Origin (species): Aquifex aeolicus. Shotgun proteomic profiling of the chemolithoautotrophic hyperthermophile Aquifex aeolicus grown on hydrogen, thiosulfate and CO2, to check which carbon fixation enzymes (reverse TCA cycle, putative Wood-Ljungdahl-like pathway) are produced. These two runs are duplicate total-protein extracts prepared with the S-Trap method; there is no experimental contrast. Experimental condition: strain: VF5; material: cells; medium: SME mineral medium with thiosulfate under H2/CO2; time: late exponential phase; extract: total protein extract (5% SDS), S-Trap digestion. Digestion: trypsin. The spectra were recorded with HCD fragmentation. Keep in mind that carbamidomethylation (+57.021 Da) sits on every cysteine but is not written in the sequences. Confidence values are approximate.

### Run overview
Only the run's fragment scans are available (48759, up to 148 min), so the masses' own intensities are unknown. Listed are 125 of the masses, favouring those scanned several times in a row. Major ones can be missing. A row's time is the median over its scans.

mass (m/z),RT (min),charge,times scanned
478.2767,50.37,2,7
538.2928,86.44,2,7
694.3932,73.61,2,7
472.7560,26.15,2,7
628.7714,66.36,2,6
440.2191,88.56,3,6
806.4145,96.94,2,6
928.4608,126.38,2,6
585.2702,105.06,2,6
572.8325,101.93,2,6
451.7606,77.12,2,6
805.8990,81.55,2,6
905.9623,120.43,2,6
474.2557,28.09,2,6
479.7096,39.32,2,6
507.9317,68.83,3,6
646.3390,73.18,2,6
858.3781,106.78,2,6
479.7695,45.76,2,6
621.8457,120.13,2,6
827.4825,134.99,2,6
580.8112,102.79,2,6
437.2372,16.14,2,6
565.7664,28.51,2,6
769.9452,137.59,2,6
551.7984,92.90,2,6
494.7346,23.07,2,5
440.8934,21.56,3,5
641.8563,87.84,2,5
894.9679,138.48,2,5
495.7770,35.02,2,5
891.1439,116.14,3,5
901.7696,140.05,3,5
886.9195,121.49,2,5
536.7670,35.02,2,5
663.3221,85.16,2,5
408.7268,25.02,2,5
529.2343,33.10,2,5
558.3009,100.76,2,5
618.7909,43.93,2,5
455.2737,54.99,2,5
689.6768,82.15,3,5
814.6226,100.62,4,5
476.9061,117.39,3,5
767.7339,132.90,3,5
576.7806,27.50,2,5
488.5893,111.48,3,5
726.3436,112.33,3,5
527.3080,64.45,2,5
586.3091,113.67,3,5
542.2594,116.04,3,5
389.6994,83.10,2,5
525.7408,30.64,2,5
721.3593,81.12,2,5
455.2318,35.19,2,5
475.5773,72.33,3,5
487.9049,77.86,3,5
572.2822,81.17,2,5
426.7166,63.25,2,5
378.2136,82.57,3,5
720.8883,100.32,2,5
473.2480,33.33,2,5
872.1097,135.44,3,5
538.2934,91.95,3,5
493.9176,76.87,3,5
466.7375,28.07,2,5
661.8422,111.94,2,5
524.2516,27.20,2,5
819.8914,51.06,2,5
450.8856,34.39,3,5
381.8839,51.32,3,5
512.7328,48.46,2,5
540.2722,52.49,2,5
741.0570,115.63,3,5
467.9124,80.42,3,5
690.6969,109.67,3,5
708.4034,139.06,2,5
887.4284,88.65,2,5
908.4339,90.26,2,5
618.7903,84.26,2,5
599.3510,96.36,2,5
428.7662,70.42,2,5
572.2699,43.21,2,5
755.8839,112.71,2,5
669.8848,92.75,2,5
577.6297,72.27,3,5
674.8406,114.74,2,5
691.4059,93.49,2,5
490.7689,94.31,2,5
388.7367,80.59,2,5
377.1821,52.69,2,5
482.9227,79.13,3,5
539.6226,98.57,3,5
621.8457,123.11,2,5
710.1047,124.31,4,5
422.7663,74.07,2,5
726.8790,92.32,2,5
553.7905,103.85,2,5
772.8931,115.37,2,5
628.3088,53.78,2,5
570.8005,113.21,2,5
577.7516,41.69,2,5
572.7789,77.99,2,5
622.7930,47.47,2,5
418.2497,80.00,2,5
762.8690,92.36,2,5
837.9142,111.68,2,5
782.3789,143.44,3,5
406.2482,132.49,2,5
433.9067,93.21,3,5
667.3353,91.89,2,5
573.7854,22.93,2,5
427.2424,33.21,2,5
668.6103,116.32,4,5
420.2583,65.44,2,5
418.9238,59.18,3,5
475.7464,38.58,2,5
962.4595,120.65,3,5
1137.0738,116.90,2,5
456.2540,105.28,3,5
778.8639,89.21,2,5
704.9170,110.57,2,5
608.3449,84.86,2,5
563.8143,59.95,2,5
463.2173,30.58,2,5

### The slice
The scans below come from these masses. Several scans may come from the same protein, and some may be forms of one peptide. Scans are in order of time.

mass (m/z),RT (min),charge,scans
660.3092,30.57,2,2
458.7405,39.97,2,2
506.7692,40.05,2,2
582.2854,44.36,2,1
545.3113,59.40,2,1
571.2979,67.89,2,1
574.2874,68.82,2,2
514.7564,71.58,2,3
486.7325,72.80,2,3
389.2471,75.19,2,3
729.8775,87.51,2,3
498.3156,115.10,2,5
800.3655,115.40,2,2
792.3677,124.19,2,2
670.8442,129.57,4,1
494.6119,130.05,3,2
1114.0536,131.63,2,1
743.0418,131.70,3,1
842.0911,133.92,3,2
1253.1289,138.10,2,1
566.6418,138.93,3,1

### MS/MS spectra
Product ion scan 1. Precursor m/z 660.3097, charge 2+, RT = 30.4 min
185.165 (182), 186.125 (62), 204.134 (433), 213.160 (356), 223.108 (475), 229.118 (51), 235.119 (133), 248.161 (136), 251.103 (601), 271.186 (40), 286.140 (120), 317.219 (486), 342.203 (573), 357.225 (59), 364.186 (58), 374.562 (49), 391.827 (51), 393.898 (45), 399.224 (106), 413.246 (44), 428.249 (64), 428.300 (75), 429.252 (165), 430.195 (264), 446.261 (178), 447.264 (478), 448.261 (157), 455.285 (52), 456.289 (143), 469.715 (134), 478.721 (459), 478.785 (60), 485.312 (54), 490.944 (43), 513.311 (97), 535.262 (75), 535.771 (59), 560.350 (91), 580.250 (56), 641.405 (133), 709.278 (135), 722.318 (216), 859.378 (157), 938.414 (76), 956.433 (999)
Possible sequences:
  SYIPHSEEETK (prob. 0.99)
Identified fragments: y2 +TK = 248.161 | y6 = 722.318 | y7 +H = 859.378 | y7++ = 430.195 | y8 +P = 956.433 | y8++ = 478.721 | y9++ +I = 535.262 | b2 +SY = 251.103 | b3 +I = 364.186 | y8-H2O = 938.414 | y8-H2O++ = 469.715 | a2 = 223.108 | int(PH) = 235.119 | int(PHSEEE) = 709.278

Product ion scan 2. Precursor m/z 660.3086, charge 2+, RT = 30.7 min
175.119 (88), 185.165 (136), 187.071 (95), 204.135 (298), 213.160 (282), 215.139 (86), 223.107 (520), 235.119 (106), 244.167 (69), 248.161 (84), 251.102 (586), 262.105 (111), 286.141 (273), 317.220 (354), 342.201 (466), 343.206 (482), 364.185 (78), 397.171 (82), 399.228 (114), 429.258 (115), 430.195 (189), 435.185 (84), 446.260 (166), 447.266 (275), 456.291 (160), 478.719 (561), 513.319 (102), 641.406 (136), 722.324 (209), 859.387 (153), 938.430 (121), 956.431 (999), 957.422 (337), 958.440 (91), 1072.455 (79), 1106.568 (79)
The same precursor as scan 1 and at about the same time. The peaks in common include scan 1's b2, b3, y2, y6, y7, y7++, y8 and y8++.
Possible sequences:
  SYIPHSEEETK (prob. 0.99)
Identified fragments: y2 +TK = 248.161 | y6 = 722.324 | y7 +H = 859.387 | y7++ = 430.195 | y8 +P = 956.431 | y8++ = 478.719 | b2 +SY = 251.102 | b3 +I = 364.185 | b9 = 1072.455 | y8-H2O = 938.430 | a2 = 223.107 | int(PH) = 235.119

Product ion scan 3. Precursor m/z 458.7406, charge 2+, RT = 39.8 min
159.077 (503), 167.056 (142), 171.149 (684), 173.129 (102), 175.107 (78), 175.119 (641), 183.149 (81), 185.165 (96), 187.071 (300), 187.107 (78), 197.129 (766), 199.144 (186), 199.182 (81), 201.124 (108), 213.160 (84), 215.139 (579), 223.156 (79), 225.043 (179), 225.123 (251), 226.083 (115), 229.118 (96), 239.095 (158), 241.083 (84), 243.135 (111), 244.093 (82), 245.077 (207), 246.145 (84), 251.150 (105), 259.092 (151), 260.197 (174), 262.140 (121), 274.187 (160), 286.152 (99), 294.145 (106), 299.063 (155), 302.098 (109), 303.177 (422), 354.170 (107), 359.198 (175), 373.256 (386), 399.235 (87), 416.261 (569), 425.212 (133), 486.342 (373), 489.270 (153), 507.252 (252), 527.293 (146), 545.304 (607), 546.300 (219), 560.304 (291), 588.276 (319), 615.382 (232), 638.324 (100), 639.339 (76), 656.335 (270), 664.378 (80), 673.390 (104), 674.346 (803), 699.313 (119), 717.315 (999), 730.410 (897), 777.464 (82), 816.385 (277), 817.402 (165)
Possible sequences:
  GEDEIVVR (prob. 0.95)
Identified fragments: y1 +R = 175.119 | y2 +V = 274.187 | y3 +V = 373.256 | y4 +I = 486.342 | y5 +E = 615.382 | y6 +D = 730.410 | b2 +GE = 187.071 | b3 +D = 302.098 | a2 = 159.077

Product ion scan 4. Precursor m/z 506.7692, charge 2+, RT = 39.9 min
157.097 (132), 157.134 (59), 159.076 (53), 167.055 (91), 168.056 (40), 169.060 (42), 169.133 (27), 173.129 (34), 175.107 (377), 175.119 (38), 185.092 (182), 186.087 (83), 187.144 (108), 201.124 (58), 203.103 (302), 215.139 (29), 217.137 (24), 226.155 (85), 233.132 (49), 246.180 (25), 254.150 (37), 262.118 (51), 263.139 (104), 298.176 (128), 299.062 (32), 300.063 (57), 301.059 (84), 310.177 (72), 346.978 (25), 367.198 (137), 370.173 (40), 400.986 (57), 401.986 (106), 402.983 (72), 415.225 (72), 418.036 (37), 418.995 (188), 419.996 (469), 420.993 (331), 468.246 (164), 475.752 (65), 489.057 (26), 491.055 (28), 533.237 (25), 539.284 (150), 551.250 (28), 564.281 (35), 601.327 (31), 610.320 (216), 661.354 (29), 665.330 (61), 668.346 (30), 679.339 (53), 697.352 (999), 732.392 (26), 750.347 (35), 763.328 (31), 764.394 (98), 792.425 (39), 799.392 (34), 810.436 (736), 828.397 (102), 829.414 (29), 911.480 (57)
Possible sequences:
  TTISAATGYK (prob. 0.99)
Identified fragments: y2 +YK = 310.177 | y3 +G = 367.198 | y4 +T = 468.246 | y5 +A = 539.284 | y6 +A = 610.320 | y7 +S = 697.352 | y8 +I = 810.436 | y9 +T = 911.480 | b2 +TT = 203.103 | y7-H2O = 679.339 | y8-H2O = 792.425 | b2-H2O = 185.092 | b3-H2O = 298.176 | a2 = 175.107 | int(SA) = 159.076 | int(IS-CO) = 173.129 | int(TI-CO) = 187.144 | int(IS) = 201.124 | int(TI) = 215.139

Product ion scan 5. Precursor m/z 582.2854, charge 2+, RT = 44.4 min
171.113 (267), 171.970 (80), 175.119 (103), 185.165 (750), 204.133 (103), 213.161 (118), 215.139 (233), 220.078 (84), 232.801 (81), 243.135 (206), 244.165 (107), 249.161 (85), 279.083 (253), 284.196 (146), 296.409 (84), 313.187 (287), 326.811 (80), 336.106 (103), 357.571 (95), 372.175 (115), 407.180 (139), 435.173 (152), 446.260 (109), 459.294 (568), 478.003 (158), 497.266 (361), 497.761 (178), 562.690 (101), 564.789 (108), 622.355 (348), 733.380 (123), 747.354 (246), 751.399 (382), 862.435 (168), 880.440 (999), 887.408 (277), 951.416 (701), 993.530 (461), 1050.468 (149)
Possible sequences:
  LVGM(ox)GEDIEGK (prob. 0.99)
Identified fragments: y2 +GK = 204.133 | y4 +IE = 446.260 | y7 +GED = 747.354 | y9 +GM(ox) = 951.416 | y10 +V = 1050.468 | b2 +LV = 213.161 | y9-CH4SO = 887.408 | a2 = 185.165
Another precursor seems to contribute: GLIEEYPSKK/2 at m/z 582.32, with b2 = 171.113 | b3 = 284.196 | y4 = 459.294 | y5 = 622.355 | y6 = 751.399 | y7 = 880.440 | y8 = 993.530

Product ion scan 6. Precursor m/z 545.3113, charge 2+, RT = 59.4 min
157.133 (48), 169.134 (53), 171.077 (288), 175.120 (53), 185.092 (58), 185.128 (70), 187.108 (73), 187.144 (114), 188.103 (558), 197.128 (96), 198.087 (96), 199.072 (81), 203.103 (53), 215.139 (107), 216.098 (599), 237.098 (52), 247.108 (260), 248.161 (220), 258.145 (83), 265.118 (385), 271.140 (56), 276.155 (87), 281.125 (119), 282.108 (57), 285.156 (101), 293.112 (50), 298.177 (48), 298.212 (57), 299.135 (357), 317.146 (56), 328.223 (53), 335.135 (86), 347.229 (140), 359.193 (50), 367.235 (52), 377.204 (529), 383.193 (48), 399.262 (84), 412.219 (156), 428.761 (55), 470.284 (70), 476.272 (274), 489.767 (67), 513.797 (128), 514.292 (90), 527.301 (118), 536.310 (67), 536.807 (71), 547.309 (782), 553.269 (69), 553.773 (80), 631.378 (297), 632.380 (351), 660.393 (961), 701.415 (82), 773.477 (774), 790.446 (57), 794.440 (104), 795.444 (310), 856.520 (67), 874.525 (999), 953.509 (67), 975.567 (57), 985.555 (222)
Possible sequences:
  NTTLIAVTEK (prob. 0.99)
Identified fragments: y2 +EK = 276.155 | y3 +T = 377.204 | y4 +V = 476.272 | y5 +A = 547.309 | y6 +I = 660.393 | y7 +L = 773.477 | y8 +T = 874.525 | y9 +T = 975.567 | b2 +NT = 216.098 | b3 +T = 317.146 | y2-H2O = 258.145 | y3-H2O = 359.193 | y8-H2O = 856.520 | y8-H2O++ = 428.761 | b2-H2O = 198.087 | b2-NH3 = 199.072 | b3-H2O = 299.135 | b4-H2O = 412.219 | a2 = 188.103 | precursor-H2O++ = 536.310 | int(IA-CO) = 157.133 | int(TT-H2O) = 185.092 | int(IA) = 185.128 | int(TL-CO) = 187.144 | int(TL-H2O) = 197.128 | int(TT) = 203.103 | int(TL) = 215.139 | int(LIA) = 298.212 | int(TLI) = 328.223 | int(TLIA) = 399.262 | precursor-H2O++ 13C = 536.807

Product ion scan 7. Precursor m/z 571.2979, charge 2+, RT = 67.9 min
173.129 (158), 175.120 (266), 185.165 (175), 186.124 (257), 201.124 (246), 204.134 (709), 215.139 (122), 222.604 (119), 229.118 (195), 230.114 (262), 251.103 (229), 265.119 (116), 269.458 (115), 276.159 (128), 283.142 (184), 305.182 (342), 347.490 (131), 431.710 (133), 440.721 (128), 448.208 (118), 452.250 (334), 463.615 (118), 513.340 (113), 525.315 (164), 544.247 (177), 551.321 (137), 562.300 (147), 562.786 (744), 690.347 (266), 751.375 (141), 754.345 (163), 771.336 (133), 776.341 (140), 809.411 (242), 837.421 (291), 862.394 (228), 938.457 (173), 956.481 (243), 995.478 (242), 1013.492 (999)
Possible sequences:
  KGFEEVFTGK (prob. 0.99)
Identified fragments: y2 +GK = 204.134 | y3 +T = 305.182 | y4 +F = 452.250 | y5 +V = 551.321 | y5++ = 276.159 | y7 +EE = 809.411 | y8 +F = 956.481 | y9 +G = 1013.492 | b2 +KG = 186.124 | b6 = 690.347 | b7 +F = 837.421 | b8 +T = 938.457 | b9 +G = 995.478 | precursor-H2O++ = 562.300 | precursor-NH3++ = 562.786 | int(EV-CO) = 201.124 | int(EV) = 229.118

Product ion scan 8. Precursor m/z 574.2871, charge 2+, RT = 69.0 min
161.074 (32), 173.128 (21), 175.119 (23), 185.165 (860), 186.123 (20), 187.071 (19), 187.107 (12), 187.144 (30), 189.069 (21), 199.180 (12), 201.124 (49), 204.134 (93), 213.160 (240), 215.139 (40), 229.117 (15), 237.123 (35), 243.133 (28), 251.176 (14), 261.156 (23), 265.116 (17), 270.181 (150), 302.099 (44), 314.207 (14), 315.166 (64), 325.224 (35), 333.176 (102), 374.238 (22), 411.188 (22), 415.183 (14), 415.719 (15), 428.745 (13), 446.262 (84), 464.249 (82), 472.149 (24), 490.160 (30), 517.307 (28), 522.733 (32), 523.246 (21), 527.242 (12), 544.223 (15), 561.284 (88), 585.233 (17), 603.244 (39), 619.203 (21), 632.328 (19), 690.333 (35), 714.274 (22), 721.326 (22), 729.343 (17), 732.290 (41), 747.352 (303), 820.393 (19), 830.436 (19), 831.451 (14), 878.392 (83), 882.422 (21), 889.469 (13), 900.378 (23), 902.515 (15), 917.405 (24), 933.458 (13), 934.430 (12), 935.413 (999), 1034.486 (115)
Relative to scan 5, the neutral mass is about 16.00 Da lighter. Recurring here: that scan's b2, y2, y4 and y7. Shifted by that mass: scan 5's y9 to 935.413, y10 to 1034.486.
Possible sequences:
  LVGMGEDIEGK (prob. 0.99)
Identified fragments: y2 +GK = 204.134 | y3 +E = 333.176 | y4 +I = 446.262 | y5 +D = 561.284 | y6 +E = 690.333 | y7 +G = 747.352 | y8 +M = 878.392 | y9 +G = 935.413 | y10 +V = 1034.486 | b2 +LV = 213.160 | b3 +G = 270.181 | y2-H2O = 186.123 | y2-NH3 = 187.107 | y3-H2O = 315.166 | y7-H2O = 729.343 | y9-H2O = 917.405 | a2 = 185.165 | int(GM-CO) = 161.074 | int(GE) = 187.071 | int(GM) = 189.069 | int(DI-CO) = 201.124 | int(IE-CO) = 215.139 | int(DI) = 229.117 | int(IE) = 243.133 | int(GED) = 302.099 | int(GEDI) = 415.183

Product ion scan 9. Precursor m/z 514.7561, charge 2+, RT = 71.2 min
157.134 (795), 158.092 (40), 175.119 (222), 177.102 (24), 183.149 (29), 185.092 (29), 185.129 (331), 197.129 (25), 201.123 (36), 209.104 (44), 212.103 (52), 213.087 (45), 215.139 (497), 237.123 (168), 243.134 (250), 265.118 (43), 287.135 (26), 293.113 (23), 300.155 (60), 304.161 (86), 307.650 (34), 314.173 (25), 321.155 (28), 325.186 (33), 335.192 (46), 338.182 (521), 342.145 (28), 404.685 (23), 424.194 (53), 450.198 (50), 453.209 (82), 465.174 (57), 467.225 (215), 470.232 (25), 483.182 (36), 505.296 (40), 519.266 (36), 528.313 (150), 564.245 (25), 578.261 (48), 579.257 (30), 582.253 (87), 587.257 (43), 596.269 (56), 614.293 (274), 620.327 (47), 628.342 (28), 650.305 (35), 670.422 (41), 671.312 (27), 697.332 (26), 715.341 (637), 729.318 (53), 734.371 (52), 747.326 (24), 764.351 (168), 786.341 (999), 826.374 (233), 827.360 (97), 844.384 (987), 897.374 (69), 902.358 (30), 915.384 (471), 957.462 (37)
Possible sequences:
  ALETFYER (prob. 0.99)
Identified fragments: y1 +R = 175.119 | y2 +E = 304.161 | y3 +Y = 467.225 | y4 +F = 614.293 | y4++ = 307.650 | y5 +T = 715.341 | y6 +E = 844.384 | y7 +L = 957.462 | b2 +AL = 185.129 | b3 +E = 314.173 | y1-NH3 = 158.092 | y2-NH3 = 287.135 | y3-NH3 = 450.198 | y5-H2O = 697.332 | y6-H2O = 826.374 | y6-NH3 = 827.360 | y7-H2O++ = 470.232 | a2 = 157.134 | int(YE-CO) = 265.118 | int(YE) = 293.113
Another precursor seems to contribute: IEGFEDYR/2 at m/z 514.74, with b2 = 243.134 | b3 = 300.155 | y2 = 338.182 | y3 = 453.209 | y4 = 582.253 | y5 = 729.318 | y6 = 786.341 | y7 = 915.384

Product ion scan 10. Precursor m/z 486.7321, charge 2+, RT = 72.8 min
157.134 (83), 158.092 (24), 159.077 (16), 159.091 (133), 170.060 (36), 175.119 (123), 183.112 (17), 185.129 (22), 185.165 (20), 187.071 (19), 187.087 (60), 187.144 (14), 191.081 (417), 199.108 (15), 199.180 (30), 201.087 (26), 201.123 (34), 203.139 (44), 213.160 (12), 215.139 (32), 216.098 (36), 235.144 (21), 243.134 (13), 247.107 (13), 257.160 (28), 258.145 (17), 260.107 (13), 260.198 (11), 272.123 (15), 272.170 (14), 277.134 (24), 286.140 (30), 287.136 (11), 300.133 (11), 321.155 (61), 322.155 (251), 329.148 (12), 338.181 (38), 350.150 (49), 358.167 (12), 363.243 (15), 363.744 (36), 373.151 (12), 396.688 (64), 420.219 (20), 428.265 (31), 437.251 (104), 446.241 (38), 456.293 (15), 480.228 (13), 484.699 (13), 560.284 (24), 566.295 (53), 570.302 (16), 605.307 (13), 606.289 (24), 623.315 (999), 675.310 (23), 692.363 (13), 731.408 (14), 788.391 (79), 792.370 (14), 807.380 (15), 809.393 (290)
Possible sequences:
  YWGEVYR (prob. 0.99)
Identified fragments: y1 +R = 175.119 | y2 +Y = 338.181 | y3 +V = 437.251 | y4 +E = 566.295 | y5 +G = 623.315 | y6 +W = 809.393 | b2 +YW = 350.150 | y1-NH3 = 158.092 | y2-NH3 = 321.155 | y5-H2O = 605.307 | y5-NH3 = 606.289 | y6-NH3 = 792.370 | y6-NH3++ = 396.688 | a2 = 322.155 | int(GE-CO) = 159.077 | int(GE) = 187.071 | int(GEV) = 286.140 | int(WGE) = 373.151 | W immonium = 159.091

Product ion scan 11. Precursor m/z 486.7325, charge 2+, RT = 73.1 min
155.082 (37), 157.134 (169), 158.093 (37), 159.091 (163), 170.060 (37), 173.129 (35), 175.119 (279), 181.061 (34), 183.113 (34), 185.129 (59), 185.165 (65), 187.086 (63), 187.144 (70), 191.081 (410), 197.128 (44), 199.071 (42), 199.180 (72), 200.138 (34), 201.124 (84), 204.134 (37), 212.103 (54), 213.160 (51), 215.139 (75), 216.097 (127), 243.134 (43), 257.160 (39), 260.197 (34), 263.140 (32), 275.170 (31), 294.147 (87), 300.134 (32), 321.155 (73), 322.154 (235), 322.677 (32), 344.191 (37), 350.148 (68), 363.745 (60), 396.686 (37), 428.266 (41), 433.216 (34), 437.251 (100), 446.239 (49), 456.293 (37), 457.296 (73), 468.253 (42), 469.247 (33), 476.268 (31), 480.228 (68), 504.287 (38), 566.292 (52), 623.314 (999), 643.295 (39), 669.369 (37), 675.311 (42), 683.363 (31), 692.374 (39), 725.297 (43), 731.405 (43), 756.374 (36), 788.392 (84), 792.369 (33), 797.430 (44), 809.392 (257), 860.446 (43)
The same precursor as scan 10 and at about the same time. The peaks in common include scan 10's b2, y1, y3, y4, y5 and y6.
Possible sequences:
  YWGEVYR (prob. 0.99)
Identified fragments: y1 +R = 175.119 | y3 +VY = 437.251 | y4 +E = 566.292 | y5 +G = 623.314 | y6 +W = 809.392 | b2 +YW = 350.148 | y1-NH3 = 158.093 | y2-NH3 = 321.155 | y6-NH3 = 792.369 | y6-NH3++ = 396.686 | a2 = 322.154 | int(VY) = 263.140 | W immonium = 159.091

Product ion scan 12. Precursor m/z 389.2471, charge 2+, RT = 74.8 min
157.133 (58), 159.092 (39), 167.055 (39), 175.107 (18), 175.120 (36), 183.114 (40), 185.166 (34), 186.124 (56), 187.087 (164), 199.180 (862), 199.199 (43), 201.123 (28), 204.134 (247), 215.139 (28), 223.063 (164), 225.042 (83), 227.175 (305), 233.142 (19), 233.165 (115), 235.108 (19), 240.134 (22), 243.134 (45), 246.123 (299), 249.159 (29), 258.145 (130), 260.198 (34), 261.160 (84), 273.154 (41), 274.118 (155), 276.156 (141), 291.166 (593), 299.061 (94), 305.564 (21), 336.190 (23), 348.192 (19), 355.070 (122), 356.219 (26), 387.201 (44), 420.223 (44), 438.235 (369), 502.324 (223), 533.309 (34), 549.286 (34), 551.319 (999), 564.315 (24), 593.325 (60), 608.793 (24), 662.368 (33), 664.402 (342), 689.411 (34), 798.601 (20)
Possible sequences:
  IILFSGK (prob. 0.99)
Identified fragments: y2 +GK = 204.134 | y3 +S = 291.166 | y4 +F = 438.235 | y5 +L = 551.319 | y6 +I = 664.402 | b2 +II = 227.175 | y2-H2O = 186.124 | y3-H2O = 273.154 | y4-H2O = 420.223 | y5-H2O = 533.309 | a2 = 199.180 | int(LF-CO) = 233.165 | int(FS) = 235.108 | int(LF) = 261.160 | int(LFS) = 348.192

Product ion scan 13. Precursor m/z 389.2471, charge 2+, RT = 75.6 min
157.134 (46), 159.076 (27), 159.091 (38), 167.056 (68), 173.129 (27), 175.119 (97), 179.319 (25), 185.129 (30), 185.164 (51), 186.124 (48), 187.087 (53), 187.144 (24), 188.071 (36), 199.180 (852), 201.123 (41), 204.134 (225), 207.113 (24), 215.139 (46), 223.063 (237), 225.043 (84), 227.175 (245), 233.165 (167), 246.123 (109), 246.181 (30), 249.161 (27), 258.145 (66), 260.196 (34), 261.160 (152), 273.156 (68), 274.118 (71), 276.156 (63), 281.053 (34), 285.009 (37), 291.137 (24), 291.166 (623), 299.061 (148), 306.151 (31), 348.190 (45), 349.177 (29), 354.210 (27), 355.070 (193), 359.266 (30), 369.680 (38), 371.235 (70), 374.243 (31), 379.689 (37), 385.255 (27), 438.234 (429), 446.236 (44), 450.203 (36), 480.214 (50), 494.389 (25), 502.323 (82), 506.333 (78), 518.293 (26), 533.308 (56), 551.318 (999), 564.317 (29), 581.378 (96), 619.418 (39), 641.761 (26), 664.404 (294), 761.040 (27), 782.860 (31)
The same precursor as scan 12. The peaks in common include scan 12's b2, y2, y3, y4, y5 and y6.
Possible sequences:
  IILFSGK (prob. 0.99)
Identified fragments: y2 +GK = 204.134 | y3 +S = 291.166 | y4 +F = 438.234 | y5 +L = 551.318 | y6 +I = 664.404 | b2 +II = 227.175 | y2-H2O = 186.124 | y3-H2O = 273.156 | y5-H2O = 533.308 | a2 = 199.180 | int(LF-CO) = 233.165 | int(LF) = 261.160 | int(LFS) = 348.190 | int(ILF) = 374.243

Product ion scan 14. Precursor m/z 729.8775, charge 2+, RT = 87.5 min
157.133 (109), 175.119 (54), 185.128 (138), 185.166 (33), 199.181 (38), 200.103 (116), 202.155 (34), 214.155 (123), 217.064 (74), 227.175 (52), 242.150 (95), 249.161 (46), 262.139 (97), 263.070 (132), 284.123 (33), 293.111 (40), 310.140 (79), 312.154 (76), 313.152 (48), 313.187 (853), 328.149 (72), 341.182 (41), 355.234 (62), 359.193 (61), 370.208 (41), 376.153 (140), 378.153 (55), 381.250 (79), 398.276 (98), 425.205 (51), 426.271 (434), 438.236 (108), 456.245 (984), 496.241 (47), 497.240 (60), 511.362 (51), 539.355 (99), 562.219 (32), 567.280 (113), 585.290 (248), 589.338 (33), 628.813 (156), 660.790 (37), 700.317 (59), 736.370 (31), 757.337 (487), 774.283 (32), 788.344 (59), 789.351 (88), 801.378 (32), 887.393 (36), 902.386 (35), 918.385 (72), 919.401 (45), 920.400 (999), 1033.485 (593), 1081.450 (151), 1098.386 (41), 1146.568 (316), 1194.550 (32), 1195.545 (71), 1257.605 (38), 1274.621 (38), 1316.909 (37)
Possible sequences:
  LAQLIYGDEPPDK (prob. 0.99)
Identified fragments: y2 +DK = 262.139 | y3 +P = 359.193 | y4 +P = 456.245 | y5 +E = 585.290 | y6 +D = 700.317 | y7 +G = 757.337 | y8 +Y = 920.400 | y9 +I = 1033.485 | y10 +L = 1146.568 | y11 +Q = 1274.621 | b2 +LA = 185.128 | b3 +Q = 313.187 | b4 +L = 426.271 | b5 +I = 539.355 | y3-H2O = 341.182 | y4-H2O = 438.236 | y5-H2O = 567.280 | y8-H2O = 902.386 | y11-NH3 = 1257.605 | y11-H2O++ = 628.813 | a2 = 157.133 | a4 = 398.276 | a5 = 511.362 | int(LI-CO) = 199.181 | int(AQ) = 200.103 | int(QL-CO) = 214.155 | int(LI) = 227.175 | int(QL) = 242.150 | int(PPD) = 310.140 | int(QLI) = 355.234
Another precursor seems to contribute: M(ox)DLYEYEAYDK/2 at m/z 728.30, with b2 = 263.070 | b3 = 376.153 | y3 = 425.205 | y4 = 496.241 | y6 = 788.344

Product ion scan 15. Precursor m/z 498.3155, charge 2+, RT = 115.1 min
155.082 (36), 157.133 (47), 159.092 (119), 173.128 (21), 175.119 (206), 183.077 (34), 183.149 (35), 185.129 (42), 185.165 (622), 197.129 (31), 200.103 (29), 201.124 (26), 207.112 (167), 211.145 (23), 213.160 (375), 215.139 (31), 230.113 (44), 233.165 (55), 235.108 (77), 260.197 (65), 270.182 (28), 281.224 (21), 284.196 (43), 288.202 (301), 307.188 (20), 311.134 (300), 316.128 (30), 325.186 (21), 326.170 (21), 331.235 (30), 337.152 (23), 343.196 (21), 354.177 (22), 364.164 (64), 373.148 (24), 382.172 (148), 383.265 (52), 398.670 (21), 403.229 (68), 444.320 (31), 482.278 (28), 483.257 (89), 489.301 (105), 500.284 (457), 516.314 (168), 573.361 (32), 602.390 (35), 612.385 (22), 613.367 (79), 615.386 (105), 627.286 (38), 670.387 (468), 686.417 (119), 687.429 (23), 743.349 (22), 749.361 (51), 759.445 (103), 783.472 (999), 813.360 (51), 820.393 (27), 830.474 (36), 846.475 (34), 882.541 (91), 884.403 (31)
Possible sequences:
  IVLGLPLDR (prob. 0.99)
Identified fragments: y1 +R = 175.119 | y3 +LD = 403.229 | y4 +P = 500.284 | y5 +L = 613.367 | y5++ = 307.188 | y6 +G = 670.387 | y7 +L = 783.472 | y8 +V = 882.541 | b2 +IV = 213.160 | b4 +LG = 383.265 | y4-NH3 = 483.257 | a2 = 185.165 | int(LP-CO) = 183.149 | int(LP) = 211.145 | int(VLG) = 270.182 | int(LGL) = 284.196 | int(PLD) = 326.170

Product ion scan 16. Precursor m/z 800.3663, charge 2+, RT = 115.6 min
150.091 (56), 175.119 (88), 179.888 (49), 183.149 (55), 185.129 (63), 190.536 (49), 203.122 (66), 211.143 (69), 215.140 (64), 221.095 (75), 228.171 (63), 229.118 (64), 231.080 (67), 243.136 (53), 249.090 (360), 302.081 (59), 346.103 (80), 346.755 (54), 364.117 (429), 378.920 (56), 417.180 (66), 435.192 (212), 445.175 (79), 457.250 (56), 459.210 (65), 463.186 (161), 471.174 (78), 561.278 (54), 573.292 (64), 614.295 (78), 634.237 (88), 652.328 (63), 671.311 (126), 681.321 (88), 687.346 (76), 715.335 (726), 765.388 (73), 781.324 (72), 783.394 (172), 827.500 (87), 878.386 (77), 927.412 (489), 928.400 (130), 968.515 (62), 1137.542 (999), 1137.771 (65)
Possible sequences:
  M(ox)TDVPLPDEEYFK (prob. 0.99)
Identified fragments: y3 +YFK = 457.250 | y5 +EE = 715.335 | y7 +PD = 927.412 | y9 +PL = 1137.542 | b2 +M(ox)T = 249.090 | b3 +D = 364.117 | b4 +V = 463.186 | b2-H2O = 231.080 | b3-H2O = 346.103 | b4-H2O = 445.175 | a2 = 221.095 | a4 = 435.192 | int(PL-CO) = 183.149 | int(PL) = 211.143 | int(PDEE) = 471.174 | int(PDEEY) = 634.237

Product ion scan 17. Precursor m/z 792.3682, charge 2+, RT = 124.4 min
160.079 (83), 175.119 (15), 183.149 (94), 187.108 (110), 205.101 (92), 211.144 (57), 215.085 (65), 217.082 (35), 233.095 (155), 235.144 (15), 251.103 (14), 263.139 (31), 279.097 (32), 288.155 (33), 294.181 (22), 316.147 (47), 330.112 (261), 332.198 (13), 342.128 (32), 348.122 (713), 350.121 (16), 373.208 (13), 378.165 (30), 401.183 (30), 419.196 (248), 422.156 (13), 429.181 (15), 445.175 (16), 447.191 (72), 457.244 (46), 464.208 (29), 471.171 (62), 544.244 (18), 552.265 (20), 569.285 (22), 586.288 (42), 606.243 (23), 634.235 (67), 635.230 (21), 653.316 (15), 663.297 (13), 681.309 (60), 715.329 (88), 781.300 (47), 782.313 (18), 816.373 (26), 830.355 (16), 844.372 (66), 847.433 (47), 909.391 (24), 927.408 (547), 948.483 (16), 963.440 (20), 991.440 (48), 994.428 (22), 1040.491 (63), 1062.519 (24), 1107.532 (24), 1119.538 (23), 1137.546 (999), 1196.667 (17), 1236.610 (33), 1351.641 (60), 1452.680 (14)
Compared with scan 16, this peptide measures about 16.00 Da lighter. The peaks in common include scan 16's y3, y5, y7 and y9. Moved by the same mass: that scan's b2 to 233.095, b3 to 348.122, b4 to 447.191.
Possible sequences:
  MTDVPLPDEEYFK (prob. 0.99)
Identified fragments: y2 +FK = 294.181 | y3 +Y = 457.244 | y4 +E = 586.288 | y5 +E = 715.329 | y6 +D = 830.355 | y7 +P = 927.408 | y7++ = 464.208 | y8 +L = 1040.491 | y9 +P = 1137.546 | y10 +V = 1236.610 | y11 +D = 1351.641 | y12 +T = 1452.680 | b2 +MT = 233.095 | b3 +D = 348.122 | b4 +V = 447.191 | b5 +P = 544.244 | y7-H2O = 909.391 | y9-H2O = 1119.538 | b2-H2O = 215.085 | b3-H2O = 330.112 | b4-H2O = 429.181 | a2 = 205.101 | a4 = 419.196 | int(PL-CO) = 183.149 | int(PL) = 211.144 | int(TD) = 217.082 | int(TDV) = 316.147 | int(PDE) = 342.128 | int(EEY) = 422.156 | int(PDEE) = 471.171 | int(PLPDE) = 552.265 | int(PDEEY) = 634.235 | int(PLPDEE) = 681.309 | int(PDEEYF) = 781.300

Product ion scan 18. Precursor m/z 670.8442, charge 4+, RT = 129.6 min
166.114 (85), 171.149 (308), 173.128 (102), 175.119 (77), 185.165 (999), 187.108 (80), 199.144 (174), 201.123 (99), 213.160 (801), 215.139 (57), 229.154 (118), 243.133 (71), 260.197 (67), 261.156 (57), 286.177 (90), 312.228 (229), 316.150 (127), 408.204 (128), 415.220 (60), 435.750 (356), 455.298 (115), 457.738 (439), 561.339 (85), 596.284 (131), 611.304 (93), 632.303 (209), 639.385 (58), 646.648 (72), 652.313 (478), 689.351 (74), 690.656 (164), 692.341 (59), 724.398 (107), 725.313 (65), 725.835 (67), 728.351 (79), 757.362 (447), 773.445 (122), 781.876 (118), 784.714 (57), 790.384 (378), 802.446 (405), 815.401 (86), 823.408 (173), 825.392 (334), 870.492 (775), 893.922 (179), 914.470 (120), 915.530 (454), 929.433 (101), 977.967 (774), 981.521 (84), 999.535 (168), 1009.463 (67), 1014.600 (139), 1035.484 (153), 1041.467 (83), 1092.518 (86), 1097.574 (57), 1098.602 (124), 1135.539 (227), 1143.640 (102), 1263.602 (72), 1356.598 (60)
Possible sequences:
  VIVVSLDPAHSLADSFDVPEEERR (prob. 0.99)
Identified fragments: y1 +R = 175.119 | y2++ +R = 166.114 | y6 = 815.401 | y6++ = 408.204 | y7 +V = 914.470 | y7++ = 457.738 | y10 +SFD = 1263.602 | y10++ = 632.303 | y13++ +LAD = 781.876 | y14++ +S = 825.392 | y15++ +H = 893.922 | y15+++ = 596.284 | y16++ +A = 929.433 | y17++ +P = 977.967 | y17+++ = 652.313 | y18++ +D = 1035.484 | y18+++ = 690.656 | y19+++ +L = 728.351 | y20++ +S = 1135.539 | y20+++ = 757.362 | y21+++ +V = 790.384 | y22+++ +V = 823.408 | b2 +VI = 213.160 | b3 +V = 312.228 | a2 = 185.165 | int(VV-CO) = 171.149 | int(SL-CO) = 173.128 | int(VS) = 187.108 | int(VV) = 199.144 | int(SL) = 201.123 | int(VVS) = 286.177 | int(SLD) = 316.150 | int(VSLD) = 415.220
Another precursor seems to contribute: KVNIPSYLVEPGDVIEIK/3 at m/z 671.71, with y2 = 260.197 | b4 = 455.298 | b6 = 639.385 | y7 = 773.445 | b7 = 802.446 | y8 = 870.492 | b8 = 915.530 | y9 = 999.535 | b9 = 1014.600 | y10 = 1098.602 | b10 = 1143.640

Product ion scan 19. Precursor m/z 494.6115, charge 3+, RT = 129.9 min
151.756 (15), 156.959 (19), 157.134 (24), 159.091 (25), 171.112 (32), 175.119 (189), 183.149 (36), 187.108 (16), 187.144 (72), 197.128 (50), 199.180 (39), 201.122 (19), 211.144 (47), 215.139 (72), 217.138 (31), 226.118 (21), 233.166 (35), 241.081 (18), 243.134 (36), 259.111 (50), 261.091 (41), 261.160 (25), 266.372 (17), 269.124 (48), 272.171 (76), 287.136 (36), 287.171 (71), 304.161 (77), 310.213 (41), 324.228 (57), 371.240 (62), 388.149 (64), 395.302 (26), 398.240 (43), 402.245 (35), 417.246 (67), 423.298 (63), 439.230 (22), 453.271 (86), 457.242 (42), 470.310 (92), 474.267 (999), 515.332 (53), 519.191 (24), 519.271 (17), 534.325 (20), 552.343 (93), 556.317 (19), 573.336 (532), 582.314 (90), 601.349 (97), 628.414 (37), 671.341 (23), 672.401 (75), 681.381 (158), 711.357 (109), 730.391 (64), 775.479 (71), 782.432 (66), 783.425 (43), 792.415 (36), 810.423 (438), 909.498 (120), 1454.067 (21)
Possible sequences:
  VPLLEEEVVGLER (prob. 0.99)
Identified fragments: y1 +R = 175.119 | y2 +E = 304.161 | y3 +L = 417.246 | y4 +G = 474.267 | y5 +V = 573.336 | y5++ = 287.171 | y6 +V = 672.401 | b2 +VP = 197.128 | b3 +L = 310.213 | b4 +L = 423.298 | b5 +E = 552.343 | b6 +E = 681.381 | b7 +E = 810.423 | b8 +V = 909.498 | y2-NH3 = 287.136 | y4-NH3 = 457.242 | b5-H2O = 534.325 | b7-H2O = 792.415 | a4 = 395.302 | a7 = 782.432 | int(GL) = 171.112 | int(PL-CO) = 183.149 | int(PL) = 211.144 | int(LE-CO) = 215.139 | int(LE) = 243.134 | int(PLL) = 324.228 | int(PLLE) = 453.271 | int(PLLEE) = 582.314 | int(PLLEEE) = 711.357

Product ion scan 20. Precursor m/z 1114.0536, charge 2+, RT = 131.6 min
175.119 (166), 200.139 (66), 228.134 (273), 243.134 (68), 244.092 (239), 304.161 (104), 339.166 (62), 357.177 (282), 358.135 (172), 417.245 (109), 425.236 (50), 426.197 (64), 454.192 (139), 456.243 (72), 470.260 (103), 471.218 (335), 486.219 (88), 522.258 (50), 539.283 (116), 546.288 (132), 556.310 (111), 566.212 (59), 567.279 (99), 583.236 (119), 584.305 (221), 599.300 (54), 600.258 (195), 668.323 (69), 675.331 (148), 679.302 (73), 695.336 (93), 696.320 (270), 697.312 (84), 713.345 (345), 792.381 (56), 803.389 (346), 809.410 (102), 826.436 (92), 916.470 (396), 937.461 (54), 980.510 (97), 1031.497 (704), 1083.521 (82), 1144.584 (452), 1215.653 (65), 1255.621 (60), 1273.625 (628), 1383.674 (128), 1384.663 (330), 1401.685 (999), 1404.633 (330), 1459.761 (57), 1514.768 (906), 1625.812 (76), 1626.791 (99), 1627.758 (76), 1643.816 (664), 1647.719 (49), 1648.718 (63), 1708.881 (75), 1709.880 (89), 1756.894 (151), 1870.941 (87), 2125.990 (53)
Possible sequences:
  INENLEIQEIDIQEEIER (prob. 0.99)
Identified fragments: y1 +R = 175.119 | y2 +E = 304.161 | y3 +I = 417.245 | y4 +E = 546.288 | y5 +E = 675.331 | y6 +Q = 803.389 | y7 +I = 916.470 | y8 +D = 1031.497 | y9 +I = 1144.584 | y10 +E = 1273.625 | y11 +Q = 1401.685 | y12 +I = 1514.768 | y13 +E = 1643.816 | y14 +L = 1756.894 | y15 +N = 1870.941 | b2 +IN = 228.134 | b3 +E = 357.177 | b4 +N = 471.218 | b5 +L = 584.305 | b6 +E = 713.345 | b7 +I = 826.436 | b9 +QE = 1083.521 | y10-H2O = 1255.621 | y11-H2O = 1383.674 | y11-NH3 = 1384.663 | y13-H2O = 1625.812 | y13-NH3 = 1626.791 | b3-H2O = 339.166 | b4-NH3 = 454.192 | b5-NH3 = 567.279 | b6-H2O = 695.336 | b6-NH3 = 696.320 | b7-NH3 = 809.410 | b8-NH3 = 937.461 | a2 = 200.139 | a5 = 556.310 | int(LE) = 243.134 | int(NE) = 244.092 | int(NEN) = 358.135 | int(NLEI) = 470.260 | int(ENLE) = 486.219

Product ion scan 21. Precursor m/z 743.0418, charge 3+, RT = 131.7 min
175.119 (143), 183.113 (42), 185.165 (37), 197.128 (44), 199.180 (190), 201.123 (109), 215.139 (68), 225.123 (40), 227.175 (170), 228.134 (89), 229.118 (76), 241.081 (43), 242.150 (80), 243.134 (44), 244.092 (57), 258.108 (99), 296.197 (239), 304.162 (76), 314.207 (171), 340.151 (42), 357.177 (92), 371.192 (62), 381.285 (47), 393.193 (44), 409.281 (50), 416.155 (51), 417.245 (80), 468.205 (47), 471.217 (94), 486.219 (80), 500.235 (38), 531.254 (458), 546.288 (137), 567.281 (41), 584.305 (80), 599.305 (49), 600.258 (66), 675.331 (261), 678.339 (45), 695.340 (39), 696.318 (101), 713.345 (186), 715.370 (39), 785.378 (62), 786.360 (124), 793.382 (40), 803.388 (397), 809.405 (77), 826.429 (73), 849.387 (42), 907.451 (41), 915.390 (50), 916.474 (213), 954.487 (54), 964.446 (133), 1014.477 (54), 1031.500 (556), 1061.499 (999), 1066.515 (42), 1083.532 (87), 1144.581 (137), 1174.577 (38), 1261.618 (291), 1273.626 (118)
The same neutral mass as scan 20, at another charge and at about the same time. Shared peaks include scan 20's y3, y4, y5, y6, y7, y8, y9 and y10.
Possible sequences:
  INENLEIQEIDIQEEIER (prob. 0.99)
Identified fragments: y1 +R = 175.119 | y2 +E = 304.162 | y3 +I = 417.245 | y4 +E = 546.288 | y5 +E = 675.331 | y6 +Q = 803.388 | y7 +I = 916.474 | y8 +D = 1031.500 | y9 +I = 1144.581 | y10 +E = 1273.626 | b2 +IN = 228.134 | b3 +E = 357.177 | b4 +N = 471.217 | b5 +L = 584.305 | b6 +E = 713.345 | b7 +I = 826.429 | b8 +Q = 954.487 | b9 +E = 1083.532 | y6-H2O = 785.378 | y6-NH3 = 786.360 | y6-H2O++ = 393.193 | y8-NH3 = 1014.477 | b3-NH3 = 340.151 | b5-NH3 = 567.281 | b6-H2O = 695.340 | b6-NH3 = 696.318 | b7-NH3 = 809.405 | int(ID-CO) = 201.123 | int(LE-CO) = 215.139 | int(LE-H2O) = 225.123 | int(ID) = 229.118 | int(IQ) = 242.150 | int(LE) = 243.134 | int(NE) = 244.092 | int(QE) = 258.108 | int(EIQ) = 371.192 | int(ENLE) = 486.219 | int(EIQE) = 500.235

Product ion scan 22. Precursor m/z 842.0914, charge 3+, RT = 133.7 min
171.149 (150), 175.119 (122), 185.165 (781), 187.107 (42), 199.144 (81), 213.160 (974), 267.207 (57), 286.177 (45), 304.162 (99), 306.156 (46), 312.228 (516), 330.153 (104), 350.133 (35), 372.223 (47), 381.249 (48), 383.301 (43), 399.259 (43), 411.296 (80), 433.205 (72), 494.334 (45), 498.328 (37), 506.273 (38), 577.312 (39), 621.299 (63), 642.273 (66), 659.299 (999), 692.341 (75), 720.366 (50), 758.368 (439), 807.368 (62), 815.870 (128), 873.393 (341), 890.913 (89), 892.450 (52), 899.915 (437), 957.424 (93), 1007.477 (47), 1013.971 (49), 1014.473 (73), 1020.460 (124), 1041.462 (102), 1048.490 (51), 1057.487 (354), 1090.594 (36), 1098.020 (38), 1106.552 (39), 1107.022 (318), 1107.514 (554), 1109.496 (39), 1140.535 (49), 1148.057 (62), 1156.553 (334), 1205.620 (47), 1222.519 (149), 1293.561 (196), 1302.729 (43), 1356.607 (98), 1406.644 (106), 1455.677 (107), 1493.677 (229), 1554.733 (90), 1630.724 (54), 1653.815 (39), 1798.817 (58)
Compared with scan 18, this peptide measures about 156.10 Da lighter. Recurring here: scan 18's b2, b3 and y1. Moved by the same mass, divided by the ion's charge: that scan's y6 to 659.299 (y5 here), y6++ to 330.153 (y5++ here), y7 to 758.368 (y6 here), y15++ to 815.870 (y14++ here), y17++ to 899.915 (y16++ here).
Possible sequences:
  VIVVSLDPAHSLADSFDVPEEER (prob. 0.99)
Identified fragments: y1 +R = 175.119 | y2 +E = 304.162 | y3 +E = 433.205 | y5 +PE = 659.299 | y5++ = 330.153 | y6 +V = 758.368 | y7 +D = 873.393 | y8 +F = 1020.460 | y10 +DS = 1222.519 | y11 +A = 1293.561 | y12 +L = 1406.644 | y13 +S = 1493.677 | y14 +H = 1630.724 | y14++ = 815.870 | y16 +PA = 1798.817 | y16++ = 899.915 | y17++ +D = 957.424 | y18++ +L = 1013.971 | y19++ +S = 1057.487 | y20++ +V = 1107.022 | y21++ +V = 1156.553 | b2 +VI = 213.160 | b3 +V = 312.228 | b4 +V = 411.296 | b5 +S = 498.328 | y5-NH3 = 642.273 | y16-H2O++ = 890.913 | y19-H2O++ = 1048.490 | y20-H2O++ = 1098.020 | a2 = 185.165 | a4 = 383.301 | int(VV-CO) = 171.149 | int(VS) = 187.107 | int(VV) = 199.144 | int(VVS) = 286.177 | int(PAH) = 306.156 | int(DSF) = 350.133 | int(IVVS) = 399.259 | int(PAHSL) = 506.273 | int(PAHSLA) = 577.312 | y18++ 13C = 1014.473 | y20++ 13C = 1107.514

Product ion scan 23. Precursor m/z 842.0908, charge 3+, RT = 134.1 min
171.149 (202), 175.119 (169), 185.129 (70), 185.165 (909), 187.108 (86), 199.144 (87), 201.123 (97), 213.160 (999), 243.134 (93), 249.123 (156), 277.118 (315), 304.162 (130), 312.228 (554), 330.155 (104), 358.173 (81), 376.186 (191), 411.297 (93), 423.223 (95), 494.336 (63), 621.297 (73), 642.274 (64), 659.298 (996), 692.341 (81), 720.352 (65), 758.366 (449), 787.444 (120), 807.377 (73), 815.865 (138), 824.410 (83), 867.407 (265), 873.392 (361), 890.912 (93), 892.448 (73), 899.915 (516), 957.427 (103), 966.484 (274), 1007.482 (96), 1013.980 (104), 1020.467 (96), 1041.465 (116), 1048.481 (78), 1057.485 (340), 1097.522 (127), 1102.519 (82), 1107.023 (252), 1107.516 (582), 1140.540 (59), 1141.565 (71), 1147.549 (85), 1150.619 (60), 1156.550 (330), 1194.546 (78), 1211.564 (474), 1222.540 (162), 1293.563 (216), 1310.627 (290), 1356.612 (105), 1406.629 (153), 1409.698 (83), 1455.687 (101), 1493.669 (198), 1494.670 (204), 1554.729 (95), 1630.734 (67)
Same precursor as scan 22 and at about the same time. The peaks in common include scan 22's y14, y14++, y16++, y17++, y18++, y19++, y20++ and y21++.
Possible sequences:
  VIVVSLDPAHSLADSFDVPEEER (prob. 0.99)
Identified fragments: y1 +R = 175.119 | y2 +E = 304.162 | y5 +PEE = 659.298 | y5++ = 330.155 | y6 +V = 758.366 | y7 +D = 873.392 | y8 +F = 1020.467 | y10 +DS = 1222.540 | y11 +A = 1293.563 | y12 +L = 1406.629 | y13 +S = 1493.669 | y14 +H = 1630.734 | y14++ = 815.865 | y16++ +PA = 899.915 | y17++ +D = 957.427 | y18++ +L = 1013.980 | y19++ +S = 1057.485 | y20++ +V = 1107.023 | y21++ +V = 1156.550 | b2 +VI = 213.160 | b3 +V = 312.228 | b4 +V = 411.297 | y5-NH3 = 642.274 | y16-H2O++ = 890.912 | y19-H2O++ = 1048.481 | y21-H2O++ = 1147.549 | a2 = 185.165 | int(VV-CO) = 171.149 | int(LA) = 185.129 | int(VS) = 187.108 | int(VV) = 199.144 | int(SL) = 201.123 | y20++ 13C = 1107.516 | y13 13C = 1494.670

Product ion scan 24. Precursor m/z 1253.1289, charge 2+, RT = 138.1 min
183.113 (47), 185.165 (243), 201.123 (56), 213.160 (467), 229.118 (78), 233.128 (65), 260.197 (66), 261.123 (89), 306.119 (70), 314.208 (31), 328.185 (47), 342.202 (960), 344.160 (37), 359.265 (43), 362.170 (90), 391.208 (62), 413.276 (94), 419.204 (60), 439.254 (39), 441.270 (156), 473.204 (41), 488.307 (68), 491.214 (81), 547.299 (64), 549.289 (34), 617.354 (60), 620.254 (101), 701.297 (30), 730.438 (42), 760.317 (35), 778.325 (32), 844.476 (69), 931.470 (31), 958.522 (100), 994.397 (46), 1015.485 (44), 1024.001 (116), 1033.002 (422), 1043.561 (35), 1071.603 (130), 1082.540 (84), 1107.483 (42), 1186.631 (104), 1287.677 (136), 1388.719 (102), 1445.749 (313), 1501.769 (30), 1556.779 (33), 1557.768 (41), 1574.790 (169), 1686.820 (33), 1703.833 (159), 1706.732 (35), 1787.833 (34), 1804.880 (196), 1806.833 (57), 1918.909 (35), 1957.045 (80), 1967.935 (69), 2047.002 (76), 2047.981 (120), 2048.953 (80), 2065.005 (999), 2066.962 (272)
Possible sequences:
  IVEVPYTEEGTTDLNNLEEVLK (prob. 0.99)
Identified fragments: y2 +LK = 260.197 | y3 +V = 359.265 | y4 +E = 488.307 | y5 +E = 617.354 | y6 +L = 730.438 | y7 +N = 844.476 | y8 +N = 958.522 | y9 +L = 1071.603 | y10 +D = 1186.631 | y11 +T = 1287.677 | y12 +T = 1388.719 | y13 +G = 1445.749 | y14 +E = 1574.790 | y15 +E = 1703.833 | y16 +T = 1804.880 | y17 +Y = 1967.935 | y18 +P = 2065.005 | y18++ = 1033.002 | y19++ +V = 1082.540 | b2 +IV = 213.160 | b3 +E = 342.202 | b4 +V = 441.270 | b8 = 931.470 | y14-H2O = 1556.779 | y14-NH3 = 1557.768 | y15-NH3 = 1686.820 | y18-H2O = 2047.002 | y18-NH3 = 2047.981 | y18-H2O++ = 1024.001 | a2 = 185.165 | a3 = 314.208 | a4 = 413.276 | int(VE-CO) = 201.123 | int(VE) = 229.118 | int(PY-CO) = 233.128 | int(PY) = 261.123 | int(VEV) = 328.185 | int(PYT-H2O) = 344.160 | int(PYT) = 362.170 | int(PYTE) = 491.214 | int(PYTEE) = 620.254

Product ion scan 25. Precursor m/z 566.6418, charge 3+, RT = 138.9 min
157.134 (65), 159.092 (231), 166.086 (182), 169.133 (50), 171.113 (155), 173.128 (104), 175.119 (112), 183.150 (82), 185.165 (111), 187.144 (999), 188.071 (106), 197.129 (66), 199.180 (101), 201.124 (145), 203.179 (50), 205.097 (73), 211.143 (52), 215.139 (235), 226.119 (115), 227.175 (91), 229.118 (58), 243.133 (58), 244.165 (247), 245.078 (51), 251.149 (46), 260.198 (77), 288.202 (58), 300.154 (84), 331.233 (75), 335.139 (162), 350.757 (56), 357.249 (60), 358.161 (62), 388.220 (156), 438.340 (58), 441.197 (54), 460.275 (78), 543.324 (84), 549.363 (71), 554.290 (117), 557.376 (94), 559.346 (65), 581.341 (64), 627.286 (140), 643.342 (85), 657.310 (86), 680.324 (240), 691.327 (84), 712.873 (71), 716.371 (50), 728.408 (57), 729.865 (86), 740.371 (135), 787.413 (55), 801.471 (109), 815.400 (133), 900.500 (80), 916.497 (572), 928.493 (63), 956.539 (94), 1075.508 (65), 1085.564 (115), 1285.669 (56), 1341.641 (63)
Possible sequences:
  LGLESLEDLFSHIPK (prob. 0.90)
Identified fragments: y2 +PK = 244.165 | y3 +I = 357.249 | y5 +SH = 581.341 | y6 +F = 728.408 | y9 +EDL = 1085.564 | y11 +SL = 1285.669 | y11++ = 643.342 | b2 +LG = 171.113

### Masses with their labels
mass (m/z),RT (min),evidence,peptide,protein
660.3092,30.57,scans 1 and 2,SYIPHSEEETK,gcvPA
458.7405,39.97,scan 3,GEDEIVVR,arsA1
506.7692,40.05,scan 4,TTISAATGYK,arsA1
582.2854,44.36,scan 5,LVGM(ox)GEDIEGK,gcvPA
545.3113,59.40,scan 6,NTTLIAVTEK,gcvPA
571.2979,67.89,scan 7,KGFEEVFTGK,gcvPA
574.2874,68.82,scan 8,LVGMGEDIEGK,gcvPA
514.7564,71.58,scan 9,ALETFYER,arsA1
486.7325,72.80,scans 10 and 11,YWGEVYR,arsA1
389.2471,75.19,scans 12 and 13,IILFSGK,arsA1
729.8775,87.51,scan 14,LAQLIYGDEPPDK,arsA1
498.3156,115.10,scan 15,IVLGLPLDR,gcvPA
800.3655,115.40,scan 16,M(ox)TDVPLPDEEYFK,arsA1
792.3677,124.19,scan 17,MTDVPLPDEEYFK,arsA1
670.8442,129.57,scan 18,VIVVSLDPAHSLADSFDVPEEERR,arsA1
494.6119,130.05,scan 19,VPLLEEEVVGLER,arsA1
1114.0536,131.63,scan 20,INENLEIQEIDIQEEIER,arsA1
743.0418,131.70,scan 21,INENLEIQEIDIQEEIER,arsA1
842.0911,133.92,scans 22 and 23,VIVVSLDPAHSLADSFDVPEEER,arsA1
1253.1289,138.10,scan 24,IVEVPYTEEGTTDLNNLEEVLK,gcvPA
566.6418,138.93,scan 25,LGLESLEDLFSHIPK,gcvPA

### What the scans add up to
- Scans 1, 2, 5, 6, 7, 8, 15, 24 and 25: 7 peptides of Probable glycine dehydrogenase (decarboxylating) subunit 1 (gcvPA, O67193). These scans cover residues 2-12, 18-32, 178-199, 292-302, 369-378, 402-410 and 417-426 of its 439 residues.
- Scans 3, 4, 9, 10, 11, 12, 13, 14, 16, 17, 18, 19, 20, 21, 22 and 23: 11 peptides of Putative arsenical pump-driving ATPase 1 (arsA1, O66908). These scans cover residues 3-9, 15-24, 32-55, 64-88, 179-199, 291-303, 307-319 and 355-362 of its 396 residues.